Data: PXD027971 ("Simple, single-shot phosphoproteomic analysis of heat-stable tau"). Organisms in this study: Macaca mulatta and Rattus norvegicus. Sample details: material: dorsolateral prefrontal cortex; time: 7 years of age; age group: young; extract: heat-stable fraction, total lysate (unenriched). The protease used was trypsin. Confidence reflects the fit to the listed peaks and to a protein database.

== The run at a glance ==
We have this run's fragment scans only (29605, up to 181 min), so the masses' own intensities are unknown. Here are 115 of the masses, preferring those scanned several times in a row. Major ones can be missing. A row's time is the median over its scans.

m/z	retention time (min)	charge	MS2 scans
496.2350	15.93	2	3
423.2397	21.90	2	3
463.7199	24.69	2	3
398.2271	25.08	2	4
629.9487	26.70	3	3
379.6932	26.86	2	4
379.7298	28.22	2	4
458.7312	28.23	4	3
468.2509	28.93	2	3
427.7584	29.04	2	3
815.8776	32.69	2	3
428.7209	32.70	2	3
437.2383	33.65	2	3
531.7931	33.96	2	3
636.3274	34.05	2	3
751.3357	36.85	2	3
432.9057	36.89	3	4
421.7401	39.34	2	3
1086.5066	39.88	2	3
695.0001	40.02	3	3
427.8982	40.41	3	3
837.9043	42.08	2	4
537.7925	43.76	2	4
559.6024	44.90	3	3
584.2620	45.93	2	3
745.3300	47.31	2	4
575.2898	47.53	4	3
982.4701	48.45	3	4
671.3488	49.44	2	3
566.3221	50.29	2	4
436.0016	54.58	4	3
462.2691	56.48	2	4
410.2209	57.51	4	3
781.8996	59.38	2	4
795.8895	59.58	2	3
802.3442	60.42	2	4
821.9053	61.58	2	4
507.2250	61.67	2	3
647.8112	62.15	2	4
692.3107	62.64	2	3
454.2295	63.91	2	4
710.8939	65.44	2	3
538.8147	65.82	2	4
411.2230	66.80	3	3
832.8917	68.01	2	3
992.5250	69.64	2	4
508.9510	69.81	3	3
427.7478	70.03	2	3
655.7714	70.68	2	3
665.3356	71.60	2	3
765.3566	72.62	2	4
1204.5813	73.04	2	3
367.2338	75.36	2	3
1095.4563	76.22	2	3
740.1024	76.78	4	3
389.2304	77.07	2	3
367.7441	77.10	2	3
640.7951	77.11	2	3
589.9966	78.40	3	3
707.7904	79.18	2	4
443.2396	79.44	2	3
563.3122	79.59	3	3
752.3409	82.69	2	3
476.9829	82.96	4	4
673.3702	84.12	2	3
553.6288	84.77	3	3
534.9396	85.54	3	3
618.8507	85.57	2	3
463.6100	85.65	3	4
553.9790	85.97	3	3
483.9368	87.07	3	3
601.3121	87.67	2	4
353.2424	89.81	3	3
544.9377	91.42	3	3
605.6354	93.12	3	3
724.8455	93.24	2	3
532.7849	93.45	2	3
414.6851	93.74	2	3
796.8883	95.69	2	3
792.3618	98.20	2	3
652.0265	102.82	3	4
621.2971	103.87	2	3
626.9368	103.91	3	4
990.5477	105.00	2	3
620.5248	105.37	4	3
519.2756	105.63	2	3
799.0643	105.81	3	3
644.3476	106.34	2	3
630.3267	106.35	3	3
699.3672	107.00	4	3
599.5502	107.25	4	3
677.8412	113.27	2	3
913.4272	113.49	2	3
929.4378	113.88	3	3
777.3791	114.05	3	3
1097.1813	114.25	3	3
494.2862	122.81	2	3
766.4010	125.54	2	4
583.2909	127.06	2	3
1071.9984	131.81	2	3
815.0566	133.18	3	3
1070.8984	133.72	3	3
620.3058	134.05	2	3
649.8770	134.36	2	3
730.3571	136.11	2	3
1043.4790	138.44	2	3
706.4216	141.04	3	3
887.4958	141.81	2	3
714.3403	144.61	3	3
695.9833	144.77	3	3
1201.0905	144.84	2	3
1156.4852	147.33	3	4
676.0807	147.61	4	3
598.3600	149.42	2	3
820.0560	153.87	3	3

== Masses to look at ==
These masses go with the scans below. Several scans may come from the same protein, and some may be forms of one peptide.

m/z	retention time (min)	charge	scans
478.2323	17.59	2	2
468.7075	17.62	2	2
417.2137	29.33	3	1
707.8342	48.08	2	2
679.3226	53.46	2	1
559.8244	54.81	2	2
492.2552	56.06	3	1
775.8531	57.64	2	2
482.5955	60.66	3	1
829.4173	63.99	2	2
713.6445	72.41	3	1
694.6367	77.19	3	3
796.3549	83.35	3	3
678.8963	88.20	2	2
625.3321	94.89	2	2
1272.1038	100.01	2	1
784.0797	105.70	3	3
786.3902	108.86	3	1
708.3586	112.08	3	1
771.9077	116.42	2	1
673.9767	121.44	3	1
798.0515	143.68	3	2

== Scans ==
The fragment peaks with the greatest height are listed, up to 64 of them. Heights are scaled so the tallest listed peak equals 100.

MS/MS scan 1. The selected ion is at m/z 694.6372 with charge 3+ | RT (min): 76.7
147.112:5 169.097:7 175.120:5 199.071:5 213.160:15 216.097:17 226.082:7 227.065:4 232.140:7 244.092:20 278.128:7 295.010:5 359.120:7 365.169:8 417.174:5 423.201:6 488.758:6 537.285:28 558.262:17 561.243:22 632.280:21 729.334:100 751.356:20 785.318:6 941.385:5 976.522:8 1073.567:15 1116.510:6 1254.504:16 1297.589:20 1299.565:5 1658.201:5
Fragment matches:
ion	m/z
y1 +R	175.120
y2 +C	278.128
y5 +GPE	561.243
y6 +A	632.280
y7 +P	729.334
y7^2+	365.169
y13	1297.589
b2 +NE	244.092
b3 +D	359.120
b7	785.318
b12	1254.504
b2-18	226.082
b2-17	227.065
a2	216.097
internal PA	169.097
Likeliest peptide: NEDFAAHPGEDAVPAGPECR
Chance of being right: 0.90
Source protein: A kinase-anchoring proteins AKAP-5 and AKAP-12 calmodulin (CaM)-binding domain-containing protein (EGK_15252, G7MQ44)

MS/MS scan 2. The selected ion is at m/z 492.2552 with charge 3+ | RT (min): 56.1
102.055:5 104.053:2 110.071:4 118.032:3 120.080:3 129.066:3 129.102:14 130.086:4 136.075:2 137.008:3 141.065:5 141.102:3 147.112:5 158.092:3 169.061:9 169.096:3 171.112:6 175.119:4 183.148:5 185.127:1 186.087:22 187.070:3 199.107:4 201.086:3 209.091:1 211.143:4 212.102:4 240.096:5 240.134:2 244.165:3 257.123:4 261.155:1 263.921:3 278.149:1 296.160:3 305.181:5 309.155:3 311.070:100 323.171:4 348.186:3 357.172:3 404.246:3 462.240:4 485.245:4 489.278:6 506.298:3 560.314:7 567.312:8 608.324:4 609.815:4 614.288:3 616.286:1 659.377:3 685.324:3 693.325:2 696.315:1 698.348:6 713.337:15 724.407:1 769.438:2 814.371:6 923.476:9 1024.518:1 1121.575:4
Fragment matches:
ion	m/z
y1 +K	147.112
y2 +N	261.155
y3 +S	348.186
y4 +H	485.245
y5 +M	616.286
y6 +P	713.337
y6^2+	357.172
y8 +PL	923.476
y8^2+	462.240
y9 +T	1024.518
y10 +P	1121.575
y11^2+ +P	609.815
b2 +AN	186.087
b3 +A	257.123
y1-18	129.102
y1-17	130.086
y6-17	696.315
b2-17	169.061
b3-17	240.096
a2	158.092
internal PPT-18	278.149
internal PPT	296.160
internal PPTPL	506.298
Imm-M	104.053
Imm-H	110.071
Likeliest peptide: ANAPPTPLPMHSNK
Chance of being right: 0.99
Source protein: WAS/WASL-interacting protein family member 2 (WIPF2, G7NI88)

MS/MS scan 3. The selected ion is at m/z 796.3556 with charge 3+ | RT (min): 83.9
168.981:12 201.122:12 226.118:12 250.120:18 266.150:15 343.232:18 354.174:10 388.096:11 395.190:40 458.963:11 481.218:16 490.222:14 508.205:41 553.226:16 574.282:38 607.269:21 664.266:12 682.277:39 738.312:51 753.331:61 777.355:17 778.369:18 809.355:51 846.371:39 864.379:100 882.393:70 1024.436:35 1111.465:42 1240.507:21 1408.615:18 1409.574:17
Fragment matches:
ion	m/z
y2 +CK	250.120
y4 +EE	508.205
y5 +V	607.269
y6 +M	738.312
y7 +A	809.355
y9 +SQ	1024.436
y10 +S	1111.465
y11 +E	1240.507
y13 +PA	1408.615
y14^2+ +P	753.331
b5	553.226
b6 +E	682.277
b8 +IS	882.393
b9^2+ +P	490.222
b11^2+ +PA	574.282
b6-18	664.266
b7-18	777.355
b8-18	864.379
b9-18^2+	481.218
internal IS	201.122
internal PPA	266.150
internal PPAE	395.190
Likeliest peptide: EQSHAEISPPAESSQAMVEECK
Chance of being right: 0.99
Source protein: A kinase-anchoring proteins AKAP-5 and AKAP-12 calmodulin (CaM)-binding domain-containing protein (EGK_15252, G7MQ44)

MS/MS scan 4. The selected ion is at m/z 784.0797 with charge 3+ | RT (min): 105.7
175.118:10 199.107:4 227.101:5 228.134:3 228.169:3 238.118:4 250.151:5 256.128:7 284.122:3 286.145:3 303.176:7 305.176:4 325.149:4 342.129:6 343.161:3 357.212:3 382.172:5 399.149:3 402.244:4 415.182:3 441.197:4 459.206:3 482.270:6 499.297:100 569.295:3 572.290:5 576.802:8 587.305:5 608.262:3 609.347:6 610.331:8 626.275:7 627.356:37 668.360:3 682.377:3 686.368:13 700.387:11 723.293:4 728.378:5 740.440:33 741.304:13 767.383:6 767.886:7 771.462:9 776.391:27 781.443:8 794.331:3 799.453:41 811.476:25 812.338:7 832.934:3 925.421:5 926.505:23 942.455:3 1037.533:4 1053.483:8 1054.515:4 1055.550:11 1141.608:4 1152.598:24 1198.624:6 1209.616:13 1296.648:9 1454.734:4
Fragment matches:
ion	m/z
y1 +R	175.118
y2 +Q	303.176
y3 +V	402.244
y4 +P	499.297
y4^2+	250.151
y5 +Q	627.356
y6 +L	740.440
y7 +A	811.476
y8 +D	926.505
y9 +E	1055.550
y10 +P	1152.598
y10^2+	576.802
y11 +G	1209.616
y12 +S	1296.648
y15^2+ +PGT	776.391
y16^2+ +L	832.934
b2 +VK	228.169
b3 +E	357.212
b6 +ESL	686.368
b7 +L	799.453
b11	1141.608
b12 +G	1198.624
y4-17	482.270
y5-17	610.331
y15-18^2+	767.383
b6-18	668.360
b7-18	781.443
a7	771.462
internal PE-28	199.107
internal PE	227.101
internal VQ	228.134
internal PGT-18	238.118
internal PGT	256.128
internal GPE	284.122
internal PED	342.129
internal PGTS	343.161
internal GPED	399.149
internal EESL	459.206
y15-18^2+ isotope	767.886
Likeliest peptide: VKEESLLPGTSGPEDALQPVQR
Chance of being right: 0.99
Source protein: A kinase-anchoring proteins AKAP-5 and AKAP-12 calmodulin (CaM)-binding domain-containing protein (EGK_15252, G7MQ44)

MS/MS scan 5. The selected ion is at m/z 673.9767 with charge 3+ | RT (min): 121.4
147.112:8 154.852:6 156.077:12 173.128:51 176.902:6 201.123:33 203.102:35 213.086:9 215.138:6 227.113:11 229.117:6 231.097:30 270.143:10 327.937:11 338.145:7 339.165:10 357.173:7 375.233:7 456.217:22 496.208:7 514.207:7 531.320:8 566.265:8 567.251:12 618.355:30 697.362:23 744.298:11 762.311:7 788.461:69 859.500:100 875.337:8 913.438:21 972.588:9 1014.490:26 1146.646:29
Fragment matches:
ion	m/z
y1 +H	156.077
y2 +A	227.113
y4 +TQ	456.217
y6 +LQ	697.362
y8 +SE	913.438
y9 +T	1014.490
b2 +TE	231.097
b7	762.311
y3-17	338.145
y5-18	566.265
y5-17	567.251
b2-18	213.086
b5-18	514.207
b7-18	744.298
b8-18	875.337
a2	203.102
Likeliest peptide: TEETATEMLTSELQTQAH
Chance of being right: 0.90
Source protein: A kinase-anchoring proteins AKAP-5 and AKAP-12 calmodulin (CaM)-binding domain-containing protein (EGK_15252, G7MQ44)

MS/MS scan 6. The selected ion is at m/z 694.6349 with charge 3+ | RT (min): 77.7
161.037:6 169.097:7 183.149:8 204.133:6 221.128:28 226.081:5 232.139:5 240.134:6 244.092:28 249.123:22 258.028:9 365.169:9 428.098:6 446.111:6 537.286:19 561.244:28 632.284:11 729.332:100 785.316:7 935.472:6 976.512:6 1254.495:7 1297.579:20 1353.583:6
The same precursor as scan 1. Recurring here: that scan's b2, b7, b12, y5, y6, y7, y7^2+ and y13.
Fragment matches:
ion	m/z
y5	561.244
y6 +A	632.284
y7 +P	729.332
y7^2+	365.169
y13	1297.579
b2 +NE	244.092
b7	785.316
b12	1254.495
b13 +V	1353.583
b2-18	226.081
internal PA	169.097
Likeliest peptide: NEDFAAHPGEDAVPAGPECR
Chance of being right: 0.90
Source protein: A kinase-anchoring proteins AKAP-5 and AKAP-12 calmodulin (CaM)-binding domain-containing protein (EGK_15252, G7MQ44)

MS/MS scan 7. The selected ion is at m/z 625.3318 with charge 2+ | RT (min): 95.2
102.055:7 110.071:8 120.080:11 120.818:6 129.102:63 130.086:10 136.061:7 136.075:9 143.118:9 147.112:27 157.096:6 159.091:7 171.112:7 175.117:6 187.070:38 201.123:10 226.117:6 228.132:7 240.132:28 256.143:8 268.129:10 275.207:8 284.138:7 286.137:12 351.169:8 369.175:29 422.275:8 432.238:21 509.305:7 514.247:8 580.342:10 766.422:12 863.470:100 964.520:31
Fragment matches:
ion	m/z
y1 +K	147.112
y2 +K	275.207
y3 +F	422.275
y4 +S	509.305
y5 +A	580.342
y6 +W	766.422
y7 +P	863.470
y7^2+	432.238
y8 +T	964.520
b2 +EG	187.070
b3 +V	286.137
y1-18	129.102
y1-17	130.086
b3-18	268.129
b4-18	369.175
a1	102.055
internal GV	157.096
internal VT	201.123
internal PW-28	256.143
internal PW	284.138
Imm-F	120.080
Imm-W	159.091
Likeliest peptide: EGVTPWASFKK
Chance of being right: 0.99
Source protein: A kinase-anchoring proteins AKAP-5 and AKAP-12 calmodulin (CaM)-binding domain-containing protein (EGK_15252, G7MQ44)

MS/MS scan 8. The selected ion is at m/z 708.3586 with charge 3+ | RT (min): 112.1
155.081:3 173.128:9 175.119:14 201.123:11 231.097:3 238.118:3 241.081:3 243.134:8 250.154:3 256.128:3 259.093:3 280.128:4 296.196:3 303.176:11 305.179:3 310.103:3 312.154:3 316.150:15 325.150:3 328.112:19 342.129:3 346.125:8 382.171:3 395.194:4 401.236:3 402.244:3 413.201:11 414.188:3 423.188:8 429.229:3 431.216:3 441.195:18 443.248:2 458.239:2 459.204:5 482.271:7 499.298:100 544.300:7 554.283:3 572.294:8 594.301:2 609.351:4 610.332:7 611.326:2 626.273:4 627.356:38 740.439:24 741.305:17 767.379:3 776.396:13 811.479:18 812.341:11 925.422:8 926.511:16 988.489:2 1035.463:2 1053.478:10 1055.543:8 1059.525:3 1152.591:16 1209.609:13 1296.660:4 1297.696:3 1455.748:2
Relative to scan 4, the neutral mass is about 227.16 Da lighter. The peaks in common include scan 4's y6, y7, y8, y9, y10, y11, y12 and y15^2+. Moved by the same mass: scan 4's b6 to 459.204 (b4 here), b7 to 572.294 (b5 here).
Fragment matches:
ion	m/z
y1 +R	175.119
y2 +Q	303.176
y3 +V	402.244
y4 +P	499.298
y4^2+	250.154
y5 +Q	627.356
y6 +L	740.439
y7 +A	811.479
y8 +D	926.511
y9 +E	1055.543
y10 +P	1152.591
y11 +G	1209.609
y12 +S	1296.660
y15^2+ +PGT	776.396
b2 +EE	259.093
b3 +S	346.125
b4 +L	459.204
b5 +L	572.294
y4-17	482.271
y5-17	610.332
y15-18^2+	767.379
y19-18^2+	988.489
b2-18	241.081
b3-18	328.112
b4-18	441.195
b5-18	554.283
a2	231.097
a4	431.216
a5	544.300
internal PG	155.081
internal SL-28	173.128
internal SL	201.123
internal PGT-18	238.118
internal PGT	256.128
internal PED	342.129
internal ESLL	443.248
Likeliest peptide: EESLLPGTSGPEDALQPVQR
Chance of being right: 0.99
Source protein: A kinase-anchoring proteins AKAP-5 and AKAP-12 calmodulin (CaM)-binding domain-containing protein (EGK_15252, G7MQ44)

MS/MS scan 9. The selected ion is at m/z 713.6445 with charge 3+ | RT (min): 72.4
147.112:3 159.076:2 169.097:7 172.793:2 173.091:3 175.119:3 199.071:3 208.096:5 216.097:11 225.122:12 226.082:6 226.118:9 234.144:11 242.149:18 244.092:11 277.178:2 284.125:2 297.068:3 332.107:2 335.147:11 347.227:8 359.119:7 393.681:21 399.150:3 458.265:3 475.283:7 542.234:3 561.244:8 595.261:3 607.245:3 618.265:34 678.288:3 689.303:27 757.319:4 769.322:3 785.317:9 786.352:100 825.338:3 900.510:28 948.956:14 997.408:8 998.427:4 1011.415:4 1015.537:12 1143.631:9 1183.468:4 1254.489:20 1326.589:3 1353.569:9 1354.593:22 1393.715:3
Relative to scan 1, this peptide measures about 57.02 Da heavier. Shared peaks include that scan's b2, b3, b7, b12 and y1. Moved by the same mass, divided by the ion's charge: scan 1's y2 to 335.147, y5 to 618.265, y6 to 689.303, y7 to 786.352, y7^2+ to 393.681.
Fragment matches:
ion	m/z
y1 +R	175.119
y2 +C(+57.02)	335.147
y4 +PE	561.244
y5 +G	618.265
y6 +A	689.303
y7 +P	786.352
y7^2+	393.681
y13	1354.593
b2 +NE	244.092
b3 +D	359.119
b7	785.317
b11	1183.468
b12 +A	1254.489
b13 +V	1353.569
y7-17	769.322
b2-18	226.082
a2	216.097
a7	757.319
internal PA	169.097
internal PAG	226.118
internal PGE	284.125
internal PGED	399.150
Likeliest peptide: NEDFAAHPGEDAVPAGPEC(+57.02)R
Chance of being right: 0.99
Source protein: A kinase-anchoring proteins AKAP-5 and AKAP-12 calmodulin (CaM)-binding domain-containing protein (EGK_15252, G7MQ44)
Likely interfering peptide: LQTASDESYKDPTNIQLSK/3 at m/z 713.36, with y1 147.112, y2 234.144, b2 242.149, y3 347.227, y4 475.283, y8 900.510, y9 1015.537, y10 1143.631

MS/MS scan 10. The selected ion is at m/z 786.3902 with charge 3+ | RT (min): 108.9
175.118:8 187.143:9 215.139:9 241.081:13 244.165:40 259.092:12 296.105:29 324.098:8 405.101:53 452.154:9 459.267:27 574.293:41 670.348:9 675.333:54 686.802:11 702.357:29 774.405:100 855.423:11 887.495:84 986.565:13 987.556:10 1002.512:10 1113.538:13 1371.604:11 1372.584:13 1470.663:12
Fragment matches:
ion	m/z
y1 +R	175.118
y4 +VGQ	459.267
y5 +D	574.293
y6 +T	675.333
y7 +V	774.405
y8 +I	887.495
y9 +V	986.565
b7	670.348
b9 +GQ	855.423
b11 +EE	1113.538
b13 +EE	1371.604
b14 +V	1470.663
internal EE-18	241.081
internal EE	259.092
Likeliest peptide: KGQGALN(+0.98)GQEEEEVIVTDVGQR
Chance of being right: 0.75
Other possibilities: KGQ(+0.98)GALNGQEEEEVIVTDVGQR [0.10]; something unlisted [0.15]
Localization is not certain.
Source protein: A kinase-anchoring proteins AKAP-5 and AKAP-12 calmodulin (CaM)-binding domain-containing protein (EGK_15252, G7MQ44)

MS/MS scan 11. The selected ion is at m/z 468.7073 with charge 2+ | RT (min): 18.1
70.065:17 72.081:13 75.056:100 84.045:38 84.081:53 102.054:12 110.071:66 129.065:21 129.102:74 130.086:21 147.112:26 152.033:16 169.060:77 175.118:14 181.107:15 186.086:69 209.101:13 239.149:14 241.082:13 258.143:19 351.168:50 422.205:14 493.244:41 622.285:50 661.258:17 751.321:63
Fragment matches:
ion	m/z
y1 +K	147.112
y3 +CT	351.168
y4 +A	422.205
y5 +A	493.244
y6 +E	622.285
y7 +E	751.321
b2 +GQ	186.086
y1-18	129.102
y1-17	130.086
b2-17	169.060
Imm-E-18	84.045
Imm-K-17	84.081
Imm-E	102.054
Likeliest peptide: GQEEAACTK
Chance of being right: 0.99
Source protein: A kinase-anchoring proteins AKAP-5 and AKAP-12 calmodulin (CaM)-binding domain-containing protein (EGK_15252, G7MQ44)

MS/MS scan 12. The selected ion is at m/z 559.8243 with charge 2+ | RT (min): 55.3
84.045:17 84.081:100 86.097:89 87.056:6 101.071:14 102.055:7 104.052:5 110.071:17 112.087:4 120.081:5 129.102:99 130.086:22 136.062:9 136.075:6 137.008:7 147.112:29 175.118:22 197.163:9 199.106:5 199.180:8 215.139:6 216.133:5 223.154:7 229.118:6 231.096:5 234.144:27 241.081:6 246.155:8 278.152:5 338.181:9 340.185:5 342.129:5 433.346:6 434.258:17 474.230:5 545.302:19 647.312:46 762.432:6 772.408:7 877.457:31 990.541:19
Fragment matches:
ion	m/z
y1 +K	147.112
y2 +S	234.144
y4 +SL	434.258
y7 +SQI	762.432
y8 +D	877.457
y9 +L	990.541
y1-18	129.102
y1-17	130.086
y2-18	216.133
b3-17	340.185
Imm-Q-17	84.045
Imm-K-17	84.081
Imm-L/I	86.097
Imm-Q	101.071
Likeliest peptide: KLDSQISLSK
Chance of being right: 0.99
Source protein: LysM and putative peptidoglycan-binding domain-containing protein 1 (LYSMD1, H9Z8T1)

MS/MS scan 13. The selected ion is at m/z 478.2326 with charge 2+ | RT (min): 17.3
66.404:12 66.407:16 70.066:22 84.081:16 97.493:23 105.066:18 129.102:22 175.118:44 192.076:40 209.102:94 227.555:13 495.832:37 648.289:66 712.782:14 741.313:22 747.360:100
Fragment matches:
ion	m/z
y1 +R	175.118
y5	648.289
y6 +V	747.360
b2 +AH	209.102
Likeliest peptide: AHVENTER
Chance of being right: 0.90
Source protein: Laminin subunit gamma-1 (LAMC1, F6WVB2)

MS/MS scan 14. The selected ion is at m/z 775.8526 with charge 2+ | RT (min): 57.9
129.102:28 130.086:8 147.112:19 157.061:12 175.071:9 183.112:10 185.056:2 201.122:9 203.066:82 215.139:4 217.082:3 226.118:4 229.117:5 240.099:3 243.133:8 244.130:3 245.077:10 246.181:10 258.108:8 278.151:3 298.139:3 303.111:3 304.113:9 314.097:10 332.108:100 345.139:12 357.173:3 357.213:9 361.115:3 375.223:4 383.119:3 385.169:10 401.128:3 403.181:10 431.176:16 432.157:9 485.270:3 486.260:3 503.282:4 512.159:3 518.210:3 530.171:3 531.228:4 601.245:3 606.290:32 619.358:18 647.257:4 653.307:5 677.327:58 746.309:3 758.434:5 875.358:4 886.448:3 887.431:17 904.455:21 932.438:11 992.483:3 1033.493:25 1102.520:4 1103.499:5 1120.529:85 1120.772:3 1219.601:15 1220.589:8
Fragment matches:
ion	m/z
y1 +K	147.112
y2 +V	246.181
y3 +E	375.223
y4 +Q	503.282
y5 +C	606.290
y6 +A	677.327
y8 +QV	904.455
y9 +E	1033.493
y10 +S	1120.529
y11 +V	1219.601
b2 +SD	203.066
b3 +E	332.108
b4 +V	431.176
b5 +S	518.210
b6 +E	647.257
y1-18	129.102
y1-17	130.086
y3-18	357.213
y4-18	485.270
y4-17	486.260
y8-18	886.448
y8-17	887.431
y10-18	1102.520
y10-17	1103.499
b2-18	185.056
b3-18	314.097
a2	175.071
a3	304.113
a4	403.181
internal EV-28	201.122
internal SE	217.082
internal EV	229.117
internal EQ-18	240.099
internal DE	245.077
internal EQ	258.108
internal ACQ	303.111
internal SEQ	345.139
internal CQE	361.115
internal ACQE	432.157
Likeliest peptide: SDEVSEQVACQEVK
Chance of being right: 0.99
Source protein: A kinase-anchoring proteins AKAP-5 and AKAP-12 calmodulin (CaM)-binding domain-containing protein (EGK_15252, G7MQ44)

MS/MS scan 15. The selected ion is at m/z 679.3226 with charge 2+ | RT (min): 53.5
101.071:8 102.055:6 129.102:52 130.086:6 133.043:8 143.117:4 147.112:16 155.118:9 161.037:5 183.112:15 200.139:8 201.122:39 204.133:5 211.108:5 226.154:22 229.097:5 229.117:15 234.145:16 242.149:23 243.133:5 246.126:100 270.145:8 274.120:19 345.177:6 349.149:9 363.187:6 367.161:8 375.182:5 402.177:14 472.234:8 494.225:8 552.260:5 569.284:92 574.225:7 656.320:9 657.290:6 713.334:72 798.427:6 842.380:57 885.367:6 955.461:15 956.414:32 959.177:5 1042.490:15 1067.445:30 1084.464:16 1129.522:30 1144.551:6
Fragment matches:
ion	m/z
y3 +PCR	375.182
y4 +P	472.234
y5 +P	569.284
y6 +S	656.320
y7 +G	713.334
y8 +E	842.380
y9 +L	955.461
y10 +S	1042.490
y11 +S	1129.522
b2 +EV	229.117
y5-17	552.260
b2-18	211.108
a1	102.055
a2	201.122
internal LE	243.133
Likeliest peptide: EVSSLEGSPPPCR
Chance of being right: 0.99
Source protein: A kinase-anchoring proteins AKAP-5 and AKAP-12 calmodulin (CaM)-binding domain-containing protein (EGK_15252, G7MQ44)

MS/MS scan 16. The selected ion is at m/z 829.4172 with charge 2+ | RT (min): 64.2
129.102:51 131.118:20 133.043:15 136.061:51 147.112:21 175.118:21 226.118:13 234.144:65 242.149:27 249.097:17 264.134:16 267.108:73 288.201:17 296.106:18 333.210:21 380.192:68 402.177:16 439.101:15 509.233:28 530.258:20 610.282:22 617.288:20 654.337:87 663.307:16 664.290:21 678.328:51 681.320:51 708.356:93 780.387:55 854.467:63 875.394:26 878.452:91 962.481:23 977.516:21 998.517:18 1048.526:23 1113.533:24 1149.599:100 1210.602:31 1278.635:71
Fragment matches:
ion	m/z
y1 +K	147.112
y2 +S	234.144
y3 +V	333.210
y6 +SEE	678.328
y8 +TV	878.452
y9 +V	977.516
y11 +TA	1149.599
y12 +E	1278.635
y13^2+ +H	708.356
b3 +LEH	380.192
b4 +E	509.233
b5 +T	610.282
b6 +A	681.320
b7 +V	780.387
b12^2+	663.307
y1-18	129.102
b9-18	962.481
internal EH-18	249.097
internal EH	267.108
Likeliest peptide: LEHETAVTVSEEVSK
Chance of being right: 0.99
Source protein: A kinase-anchoring proteins AKAP-5 and AKAP-12 calmodulin (CaM)-binding domain-containing protein (EGK_15252, G7MQ44)

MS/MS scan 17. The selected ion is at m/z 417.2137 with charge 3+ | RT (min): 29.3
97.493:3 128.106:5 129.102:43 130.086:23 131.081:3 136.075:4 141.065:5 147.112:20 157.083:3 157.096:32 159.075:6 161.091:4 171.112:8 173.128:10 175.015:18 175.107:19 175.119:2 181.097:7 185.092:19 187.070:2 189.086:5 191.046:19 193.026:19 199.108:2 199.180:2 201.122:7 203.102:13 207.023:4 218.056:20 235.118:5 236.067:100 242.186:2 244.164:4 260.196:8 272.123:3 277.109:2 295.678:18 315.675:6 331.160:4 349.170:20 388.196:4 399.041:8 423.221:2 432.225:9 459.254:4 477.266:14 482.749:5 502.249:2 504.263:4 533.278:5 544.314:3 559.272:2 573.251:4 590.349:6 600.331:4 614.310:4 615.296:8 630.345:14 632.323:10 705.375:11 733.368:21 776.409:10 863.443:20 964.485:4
Fragment matches:
ion	m/z
y1 +K	147.112
y3 +SD	349.170
y4 +K	477.266
y5 +L	590.349
y5^2+	295.678
y6 +D	705.375
y7 +A	776.409
y8 +S	863.443
y8^2+	432.225
y9 +T	964.485
y9^2+	482.749
b2 +SP	185.092
y1-18	129.102
y1-17	130.086
y3-18	331.160
y4-18	459.254
y8-18^2+	423.221
a2	157.096
internal PTTSAD	573.251
Likeliest peptide: SPTTSADLKSDK
Chance of being right: 0.99
Source protein: Brain enriched myelin associated protein 1 (EGK_02280, G7N4H9)

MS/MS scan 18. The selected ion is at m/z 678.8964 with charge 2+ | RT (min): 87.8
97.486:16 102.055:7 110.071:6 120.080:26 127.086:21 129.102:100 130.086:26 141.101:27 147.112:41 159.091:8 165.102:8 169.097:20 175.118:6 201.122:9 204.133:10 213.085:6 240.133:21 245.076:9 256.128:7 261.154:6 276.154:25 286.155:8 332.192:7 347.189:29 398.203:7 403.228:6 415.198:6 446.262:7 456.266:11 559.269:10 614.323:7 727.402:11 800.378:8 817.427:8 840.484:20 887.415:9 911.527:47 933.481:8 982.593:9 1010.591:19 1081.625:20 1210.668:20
Fragment matches:
ion	m/z
y1 +K	147.112
y2 +E	276.154
y3 +A	347.189
y4 +V	446.262
b5	614.323
b6 +L	727.402
b7 +L	840.484
b8 +A	911.527
b8^2+	456.266
b9 +V	1010.591
b10 +A	1081.625
b11 +E	1210.668
y1-18	129.102
y1-17	130.086
a9	982.593
Imm-E	102.055
Likeliest peptide: RTQEVLLAVAEK
Chance of being right: 0.99
Source protein: A kinase-anchoring proteins AKAP-5 and AKAP-12 calmodulin (CaM)-binding domain-containing protein (EGK_15252, G7MQ44)

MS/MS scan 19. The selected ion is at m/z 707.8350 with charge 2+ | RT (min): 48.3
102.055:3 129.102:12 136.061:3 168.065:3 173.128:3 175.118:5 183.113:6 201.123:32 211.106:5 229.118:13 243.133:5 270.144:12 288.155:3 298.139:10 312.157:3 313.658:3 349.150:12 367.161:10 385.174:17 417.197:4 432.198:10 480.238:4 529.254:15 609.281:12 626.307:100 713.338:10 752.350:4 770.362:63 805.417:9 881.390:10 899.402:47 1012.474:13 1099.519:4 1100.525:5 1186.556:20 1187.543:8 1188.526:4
Against scan 15, the neutral mass is about 57.02 Da heavier. Recurring here: scan 15's b2. Shifted by that mass: that scan's y3 to 432.198, y4 to 529.254, y5 to 626.307, y6 to 713.338, y7 to 770.362.
Fragment matches:
ion	m/z
y1 +R	175.118
y3 +PC(+57.02)	432.198
y4 +P	529.254
y5 +P	626.307
y6 +S	713.338
y7 +G	770.362
y8 +E	899.402
y10 +SL	1099.519
y11 +S	1186.556
b2 +EV	229.118
y5-17	609.281
y7-18	752.350
y8-18	881.390
b2-18	211.106
b3-18	298.139
b4-18	385.174
a1	102.055
a2	201.123
a3	288.155
internal LE	243.133
internal SSLE	417.197
y10 isotope	1100.525
Likeliest peptide: EVSSLEGSPPPC(+57.02)R
Chance of being right: 0.99
Source protein: A kinase-anchoring proteins AKAP-5 and AKAP-12 calmodulin (CaM)-binding domain-containing protein (EGK_15252, G7MQ44)

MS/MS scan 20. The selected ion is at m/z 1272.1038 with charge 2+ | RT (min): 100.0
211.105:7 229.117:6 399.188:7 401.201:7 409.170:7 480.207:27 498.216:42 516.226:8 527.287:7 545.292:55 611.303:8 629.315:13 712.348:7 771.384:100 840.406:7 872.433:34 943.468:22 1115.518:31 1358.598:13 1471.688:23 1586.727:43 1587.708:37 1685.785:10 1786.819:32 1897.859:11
Fragment matches:
ion	m/z
y5	545.292
y7 +PE	771.384
y8 +T	872.433
y9 +A	943.468
y11 +GD	1115.518
y13 +NE	1358.598
y14 +L	1471.688
y15 +D	1586.727
y16 +V	1685.785
y17 +T	1786.819
b2 +EV	229.117
b5 +ESA	516.226
b6 +L	629.315
y5-18	527.287
y18-17	1897.859
b2-18	211.105
b5-18	498.216
b6-18	611.303
b8-18	840.406
internal ATPE	399.188
internal ESAL	401.201
Likeliest peptide: EVESALQTVDLNEGDATPEPTEAK
Chance of being right: 0.99
Source protein: Brain enriched myelin associated protein 1 (EGK_02280, G7N4H9)

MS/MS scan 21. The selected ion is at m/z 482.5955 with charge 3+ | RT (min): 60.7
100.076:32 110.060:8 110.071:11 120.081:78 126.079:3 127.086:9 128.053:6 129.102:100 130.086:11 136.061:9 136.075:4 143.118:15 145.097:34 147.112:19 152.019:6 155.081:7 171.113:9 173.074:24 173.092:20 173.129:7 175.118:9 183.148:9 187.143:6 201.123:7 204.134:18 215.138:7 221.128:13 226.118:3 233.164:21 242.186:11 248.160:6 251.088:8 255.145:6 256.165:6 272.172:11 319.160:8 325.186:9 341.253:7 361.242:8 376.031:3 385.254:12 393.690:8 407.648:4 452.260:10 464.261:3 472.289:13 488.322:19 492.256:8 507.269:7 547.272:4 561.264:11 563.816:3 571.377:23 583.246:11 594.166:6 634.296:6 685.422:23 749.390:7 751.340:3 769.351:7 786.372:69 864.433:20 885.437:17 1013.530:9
Fragment matches: none made
Likeliest peptide: no reliable match

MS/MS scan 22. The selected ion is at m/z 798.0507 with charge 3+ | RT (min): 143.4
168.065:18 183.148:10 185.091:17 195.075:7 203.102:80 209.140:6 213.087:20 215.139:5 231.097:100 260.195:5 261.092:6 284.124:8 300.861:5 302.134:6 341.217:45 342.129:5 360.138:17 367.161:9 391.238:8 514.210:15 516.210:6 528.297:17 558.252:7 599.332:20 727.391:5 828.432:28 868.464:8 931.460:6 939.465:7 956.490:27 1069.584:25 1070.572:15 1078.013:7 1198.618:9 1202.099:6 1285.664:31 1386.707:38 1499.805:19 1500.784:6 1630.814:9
Against scan 5, this peptide measures about 372.22 Da heavier. Shared peaks include scan 5's b2. Moved by the same mass: that scan's y1 to 528.297 (y4 here), y2 to 599.332 (y5 here), y4 to 828.432 (y7 here), y6 to 1069.584 (y9 here), y8 to 1285.664 (y11 here).
Fragment matches:
ion	m/z
y2 +IK	260.195
y3 +M	391.238
y4 +H	528.297
y5 +A	599.332
y6 +Q	727.391
y7 +T	828.432
y8 +Q	956.490
y9 +L	1069.584
y10 +E	1198.618
y11 +S	1285.664
y12 +T	1386.707
y13 +L	1499.805
y14 +M	1630.814
b2 +TE	231.097
b3 +E	360.138
y8-17	939.465
b2-18	213.087
b3-18	342.129
b5-18	514.210
a2	203.102
internal LT	215.139
internal EM	261.092
internal ETA-18	284.124
internal ETA	302.134
Likeliest peptide: TEETATEMLTSELQTQAHMIK
Chance of being right: 0.99
Source protein: A kinase-anchoring proteins AKAP-5 and AKAP-12 calmodulin (CaM)-binding domain-containing protein (EGK_15252, G7MQ44)

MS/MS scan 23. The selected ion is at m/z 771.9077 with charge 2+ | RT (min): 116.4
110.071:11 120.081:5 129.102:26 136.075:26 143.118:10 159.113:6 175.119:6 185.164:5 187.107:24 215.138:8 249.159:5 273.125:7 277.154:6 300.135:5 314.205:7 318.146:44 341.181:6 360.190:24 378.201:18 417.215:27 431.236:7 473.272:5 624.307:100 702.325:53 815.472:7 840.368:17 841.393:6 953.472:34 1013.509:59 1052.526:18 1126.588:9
Fragment matches:
ion	m/z
y1 +R	175.119
y7	1013.509
y8 +L	1126.588
b4	417.215
Imm-F	120.081
Imm-Y	136.075
Likeliest peptide: M(+15.99)GVILEFRKYDR
Chance of being right: 0.35
Other possibilities: something unlisted [0.65]
Source protein: ADP-ribosylation factor like GTPase 9 (Arl9, F7F2I5, Rattus norvegicus), if the peptide is right

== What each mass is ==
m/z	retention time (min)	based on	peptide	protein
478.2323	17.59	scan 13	AHVENTER	LAMC1
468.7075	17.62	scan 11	GQEEAACTK	A kinase-anchoring proteins AKAP-5 and AKAP-12 calmodulin (CaM)-binding domain-containing protein (G7MQ44)
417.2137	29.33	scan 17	SPTTSADLKSDK	Brain enriched myelin associated protein 1 (G7N4H9)
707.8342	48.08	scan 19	EVSSLEGSPPPC(+57.02)R	A kinase-anchoring proteins AKAP-5 and AKAP-12 calmodulin (CaM)-binding domain-containing protein (G7MQ44)
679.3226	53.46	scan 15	EVSSLEGSPPPCR	A kinase-anchoring proteins AKAP-5 and AKAP-12 calmodulin (CaM)-binding domain-containing protein (G7MQ44)
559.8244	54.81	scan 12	KLDSQISLSK	LYSMD1
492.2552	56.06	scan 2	ANAPPTPLPMHSNK	WIPF2
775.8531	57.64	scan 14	SDEVSEQVACQEVK	A kinase-anchoring proteins AKAP-5 and AKAP-12 calmodulin (CaM)-binding domain-containing protein (G7MQ44)
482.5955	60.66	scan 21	not assigned	-
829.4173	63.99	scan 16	LEHETAVTVSEEVSK	A kinase-anchoring proteins AKAP-5 and AKAP-12 calmodulin (CaM)-binding domain-containing protein (G7MQ44)
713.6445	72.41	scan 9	NEDFAAHPGEDAVPAGPEC(+57.02)R	A kinase-anchoring proteins AKAP-5 and AKAP-12 calmodulin (CaM)-binding domain-containing protein (G7MQ44)
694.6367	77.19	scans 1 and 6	NEDFAAHPGEDAVPAGPECR	A kinase-anchoring proteins AKAP-5 and AKAP-12 calmodulin (CaM)-binding domain-containing protein (G7MQ44)
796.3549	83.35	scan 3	EQSHAEISPPAESSQAMVEECK	A kinase-anchoring proteins AKAP-5 and AKAP-12 calmodulin (CaM)-binding domain-containing protein (G7MQ44)
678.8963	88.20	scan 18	RTQEVLLAVAEK	A kinase-anchoring proteins AKAP-5 and AKAP-12 calmodulin (CaM)-binding domain-containing protein (G7MQ44)
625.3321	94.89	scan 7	EGVTPWASFKK	A kinase-anchoring proteins AKAP-5 and AKAP-12 calmodulin (CaM)-binding domain-containing protein (G7MQ44)
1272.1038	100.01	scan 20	EVESALQTVDLNEGDATPEPTEAK	Brain enriched myelin associated protein 1 (G7N4H9)
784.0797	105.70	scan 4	VKEESLLPGTSGPEDALQPVQR	A kinase-anchoring proteins AKAP-5 and AKAP-12 calmodulin (CaM)-binding domain-containing protein (G7MQ44)
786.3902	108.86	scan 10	KGQGALN(+0.98)GQEEEEVIVTDVGQR (site uncertain)	A kinase-anchoring proteins AKAP-5 and AKAP-12 calmodulin (CaM)-binding domain-containing protein (G7MQ44)
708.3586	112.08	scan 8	EESLLPGTSGPEDALQPVQR	A kinase-anchoring proteins AKAP-5 and AKAP-12 calmodulin (CaM)-binding domain-containing protein (G7MQ44)
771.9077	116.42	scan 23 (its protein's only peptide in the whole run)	M(+15.99)GVILEFRKYDR (only a guess)	Arl9, if the peptide is right (rests on one peptide)
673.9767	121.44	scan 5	TEETATEMLTSELQTQAH	A kinase-anchoring proteins AKAP-5 and AKAP-12 calmodulin (CaM)-binding domain-containing protein (G7MQ44)
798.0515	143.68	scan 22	TEETATEMLTSELQTQAHMIK	A kinase-anchoring proteins AKAP-5 and AKAP-12 calmodulin (CaM)-binding domain-containing protein (G7MQ44)

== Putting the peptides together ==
- Scans 1, 3, 4, 5, 6, 7, 8, 9, 10, 11, 14, 15, 16, 18, 19 and 22: 13 peptides of A kinase-anchoring proteins AKAP-5 and AKAP-12 calmodulin (CaM)-binding domain-containing protein (EGK_15252, G7MQ44). These scans cover residues 35-56, 192-213, 551-561, 984-1017, 1304-1318, 1334-1355, 1407-1426, 1458-1471 and 1511-1531 of its 1729 residues.
- Scans 17 and 20: 2 peptides of Brain enriched myelin associated protein 1 (EGK_02280, G7N4H9). These scans cover residues 359-370 and 439-462 of its 614 residues.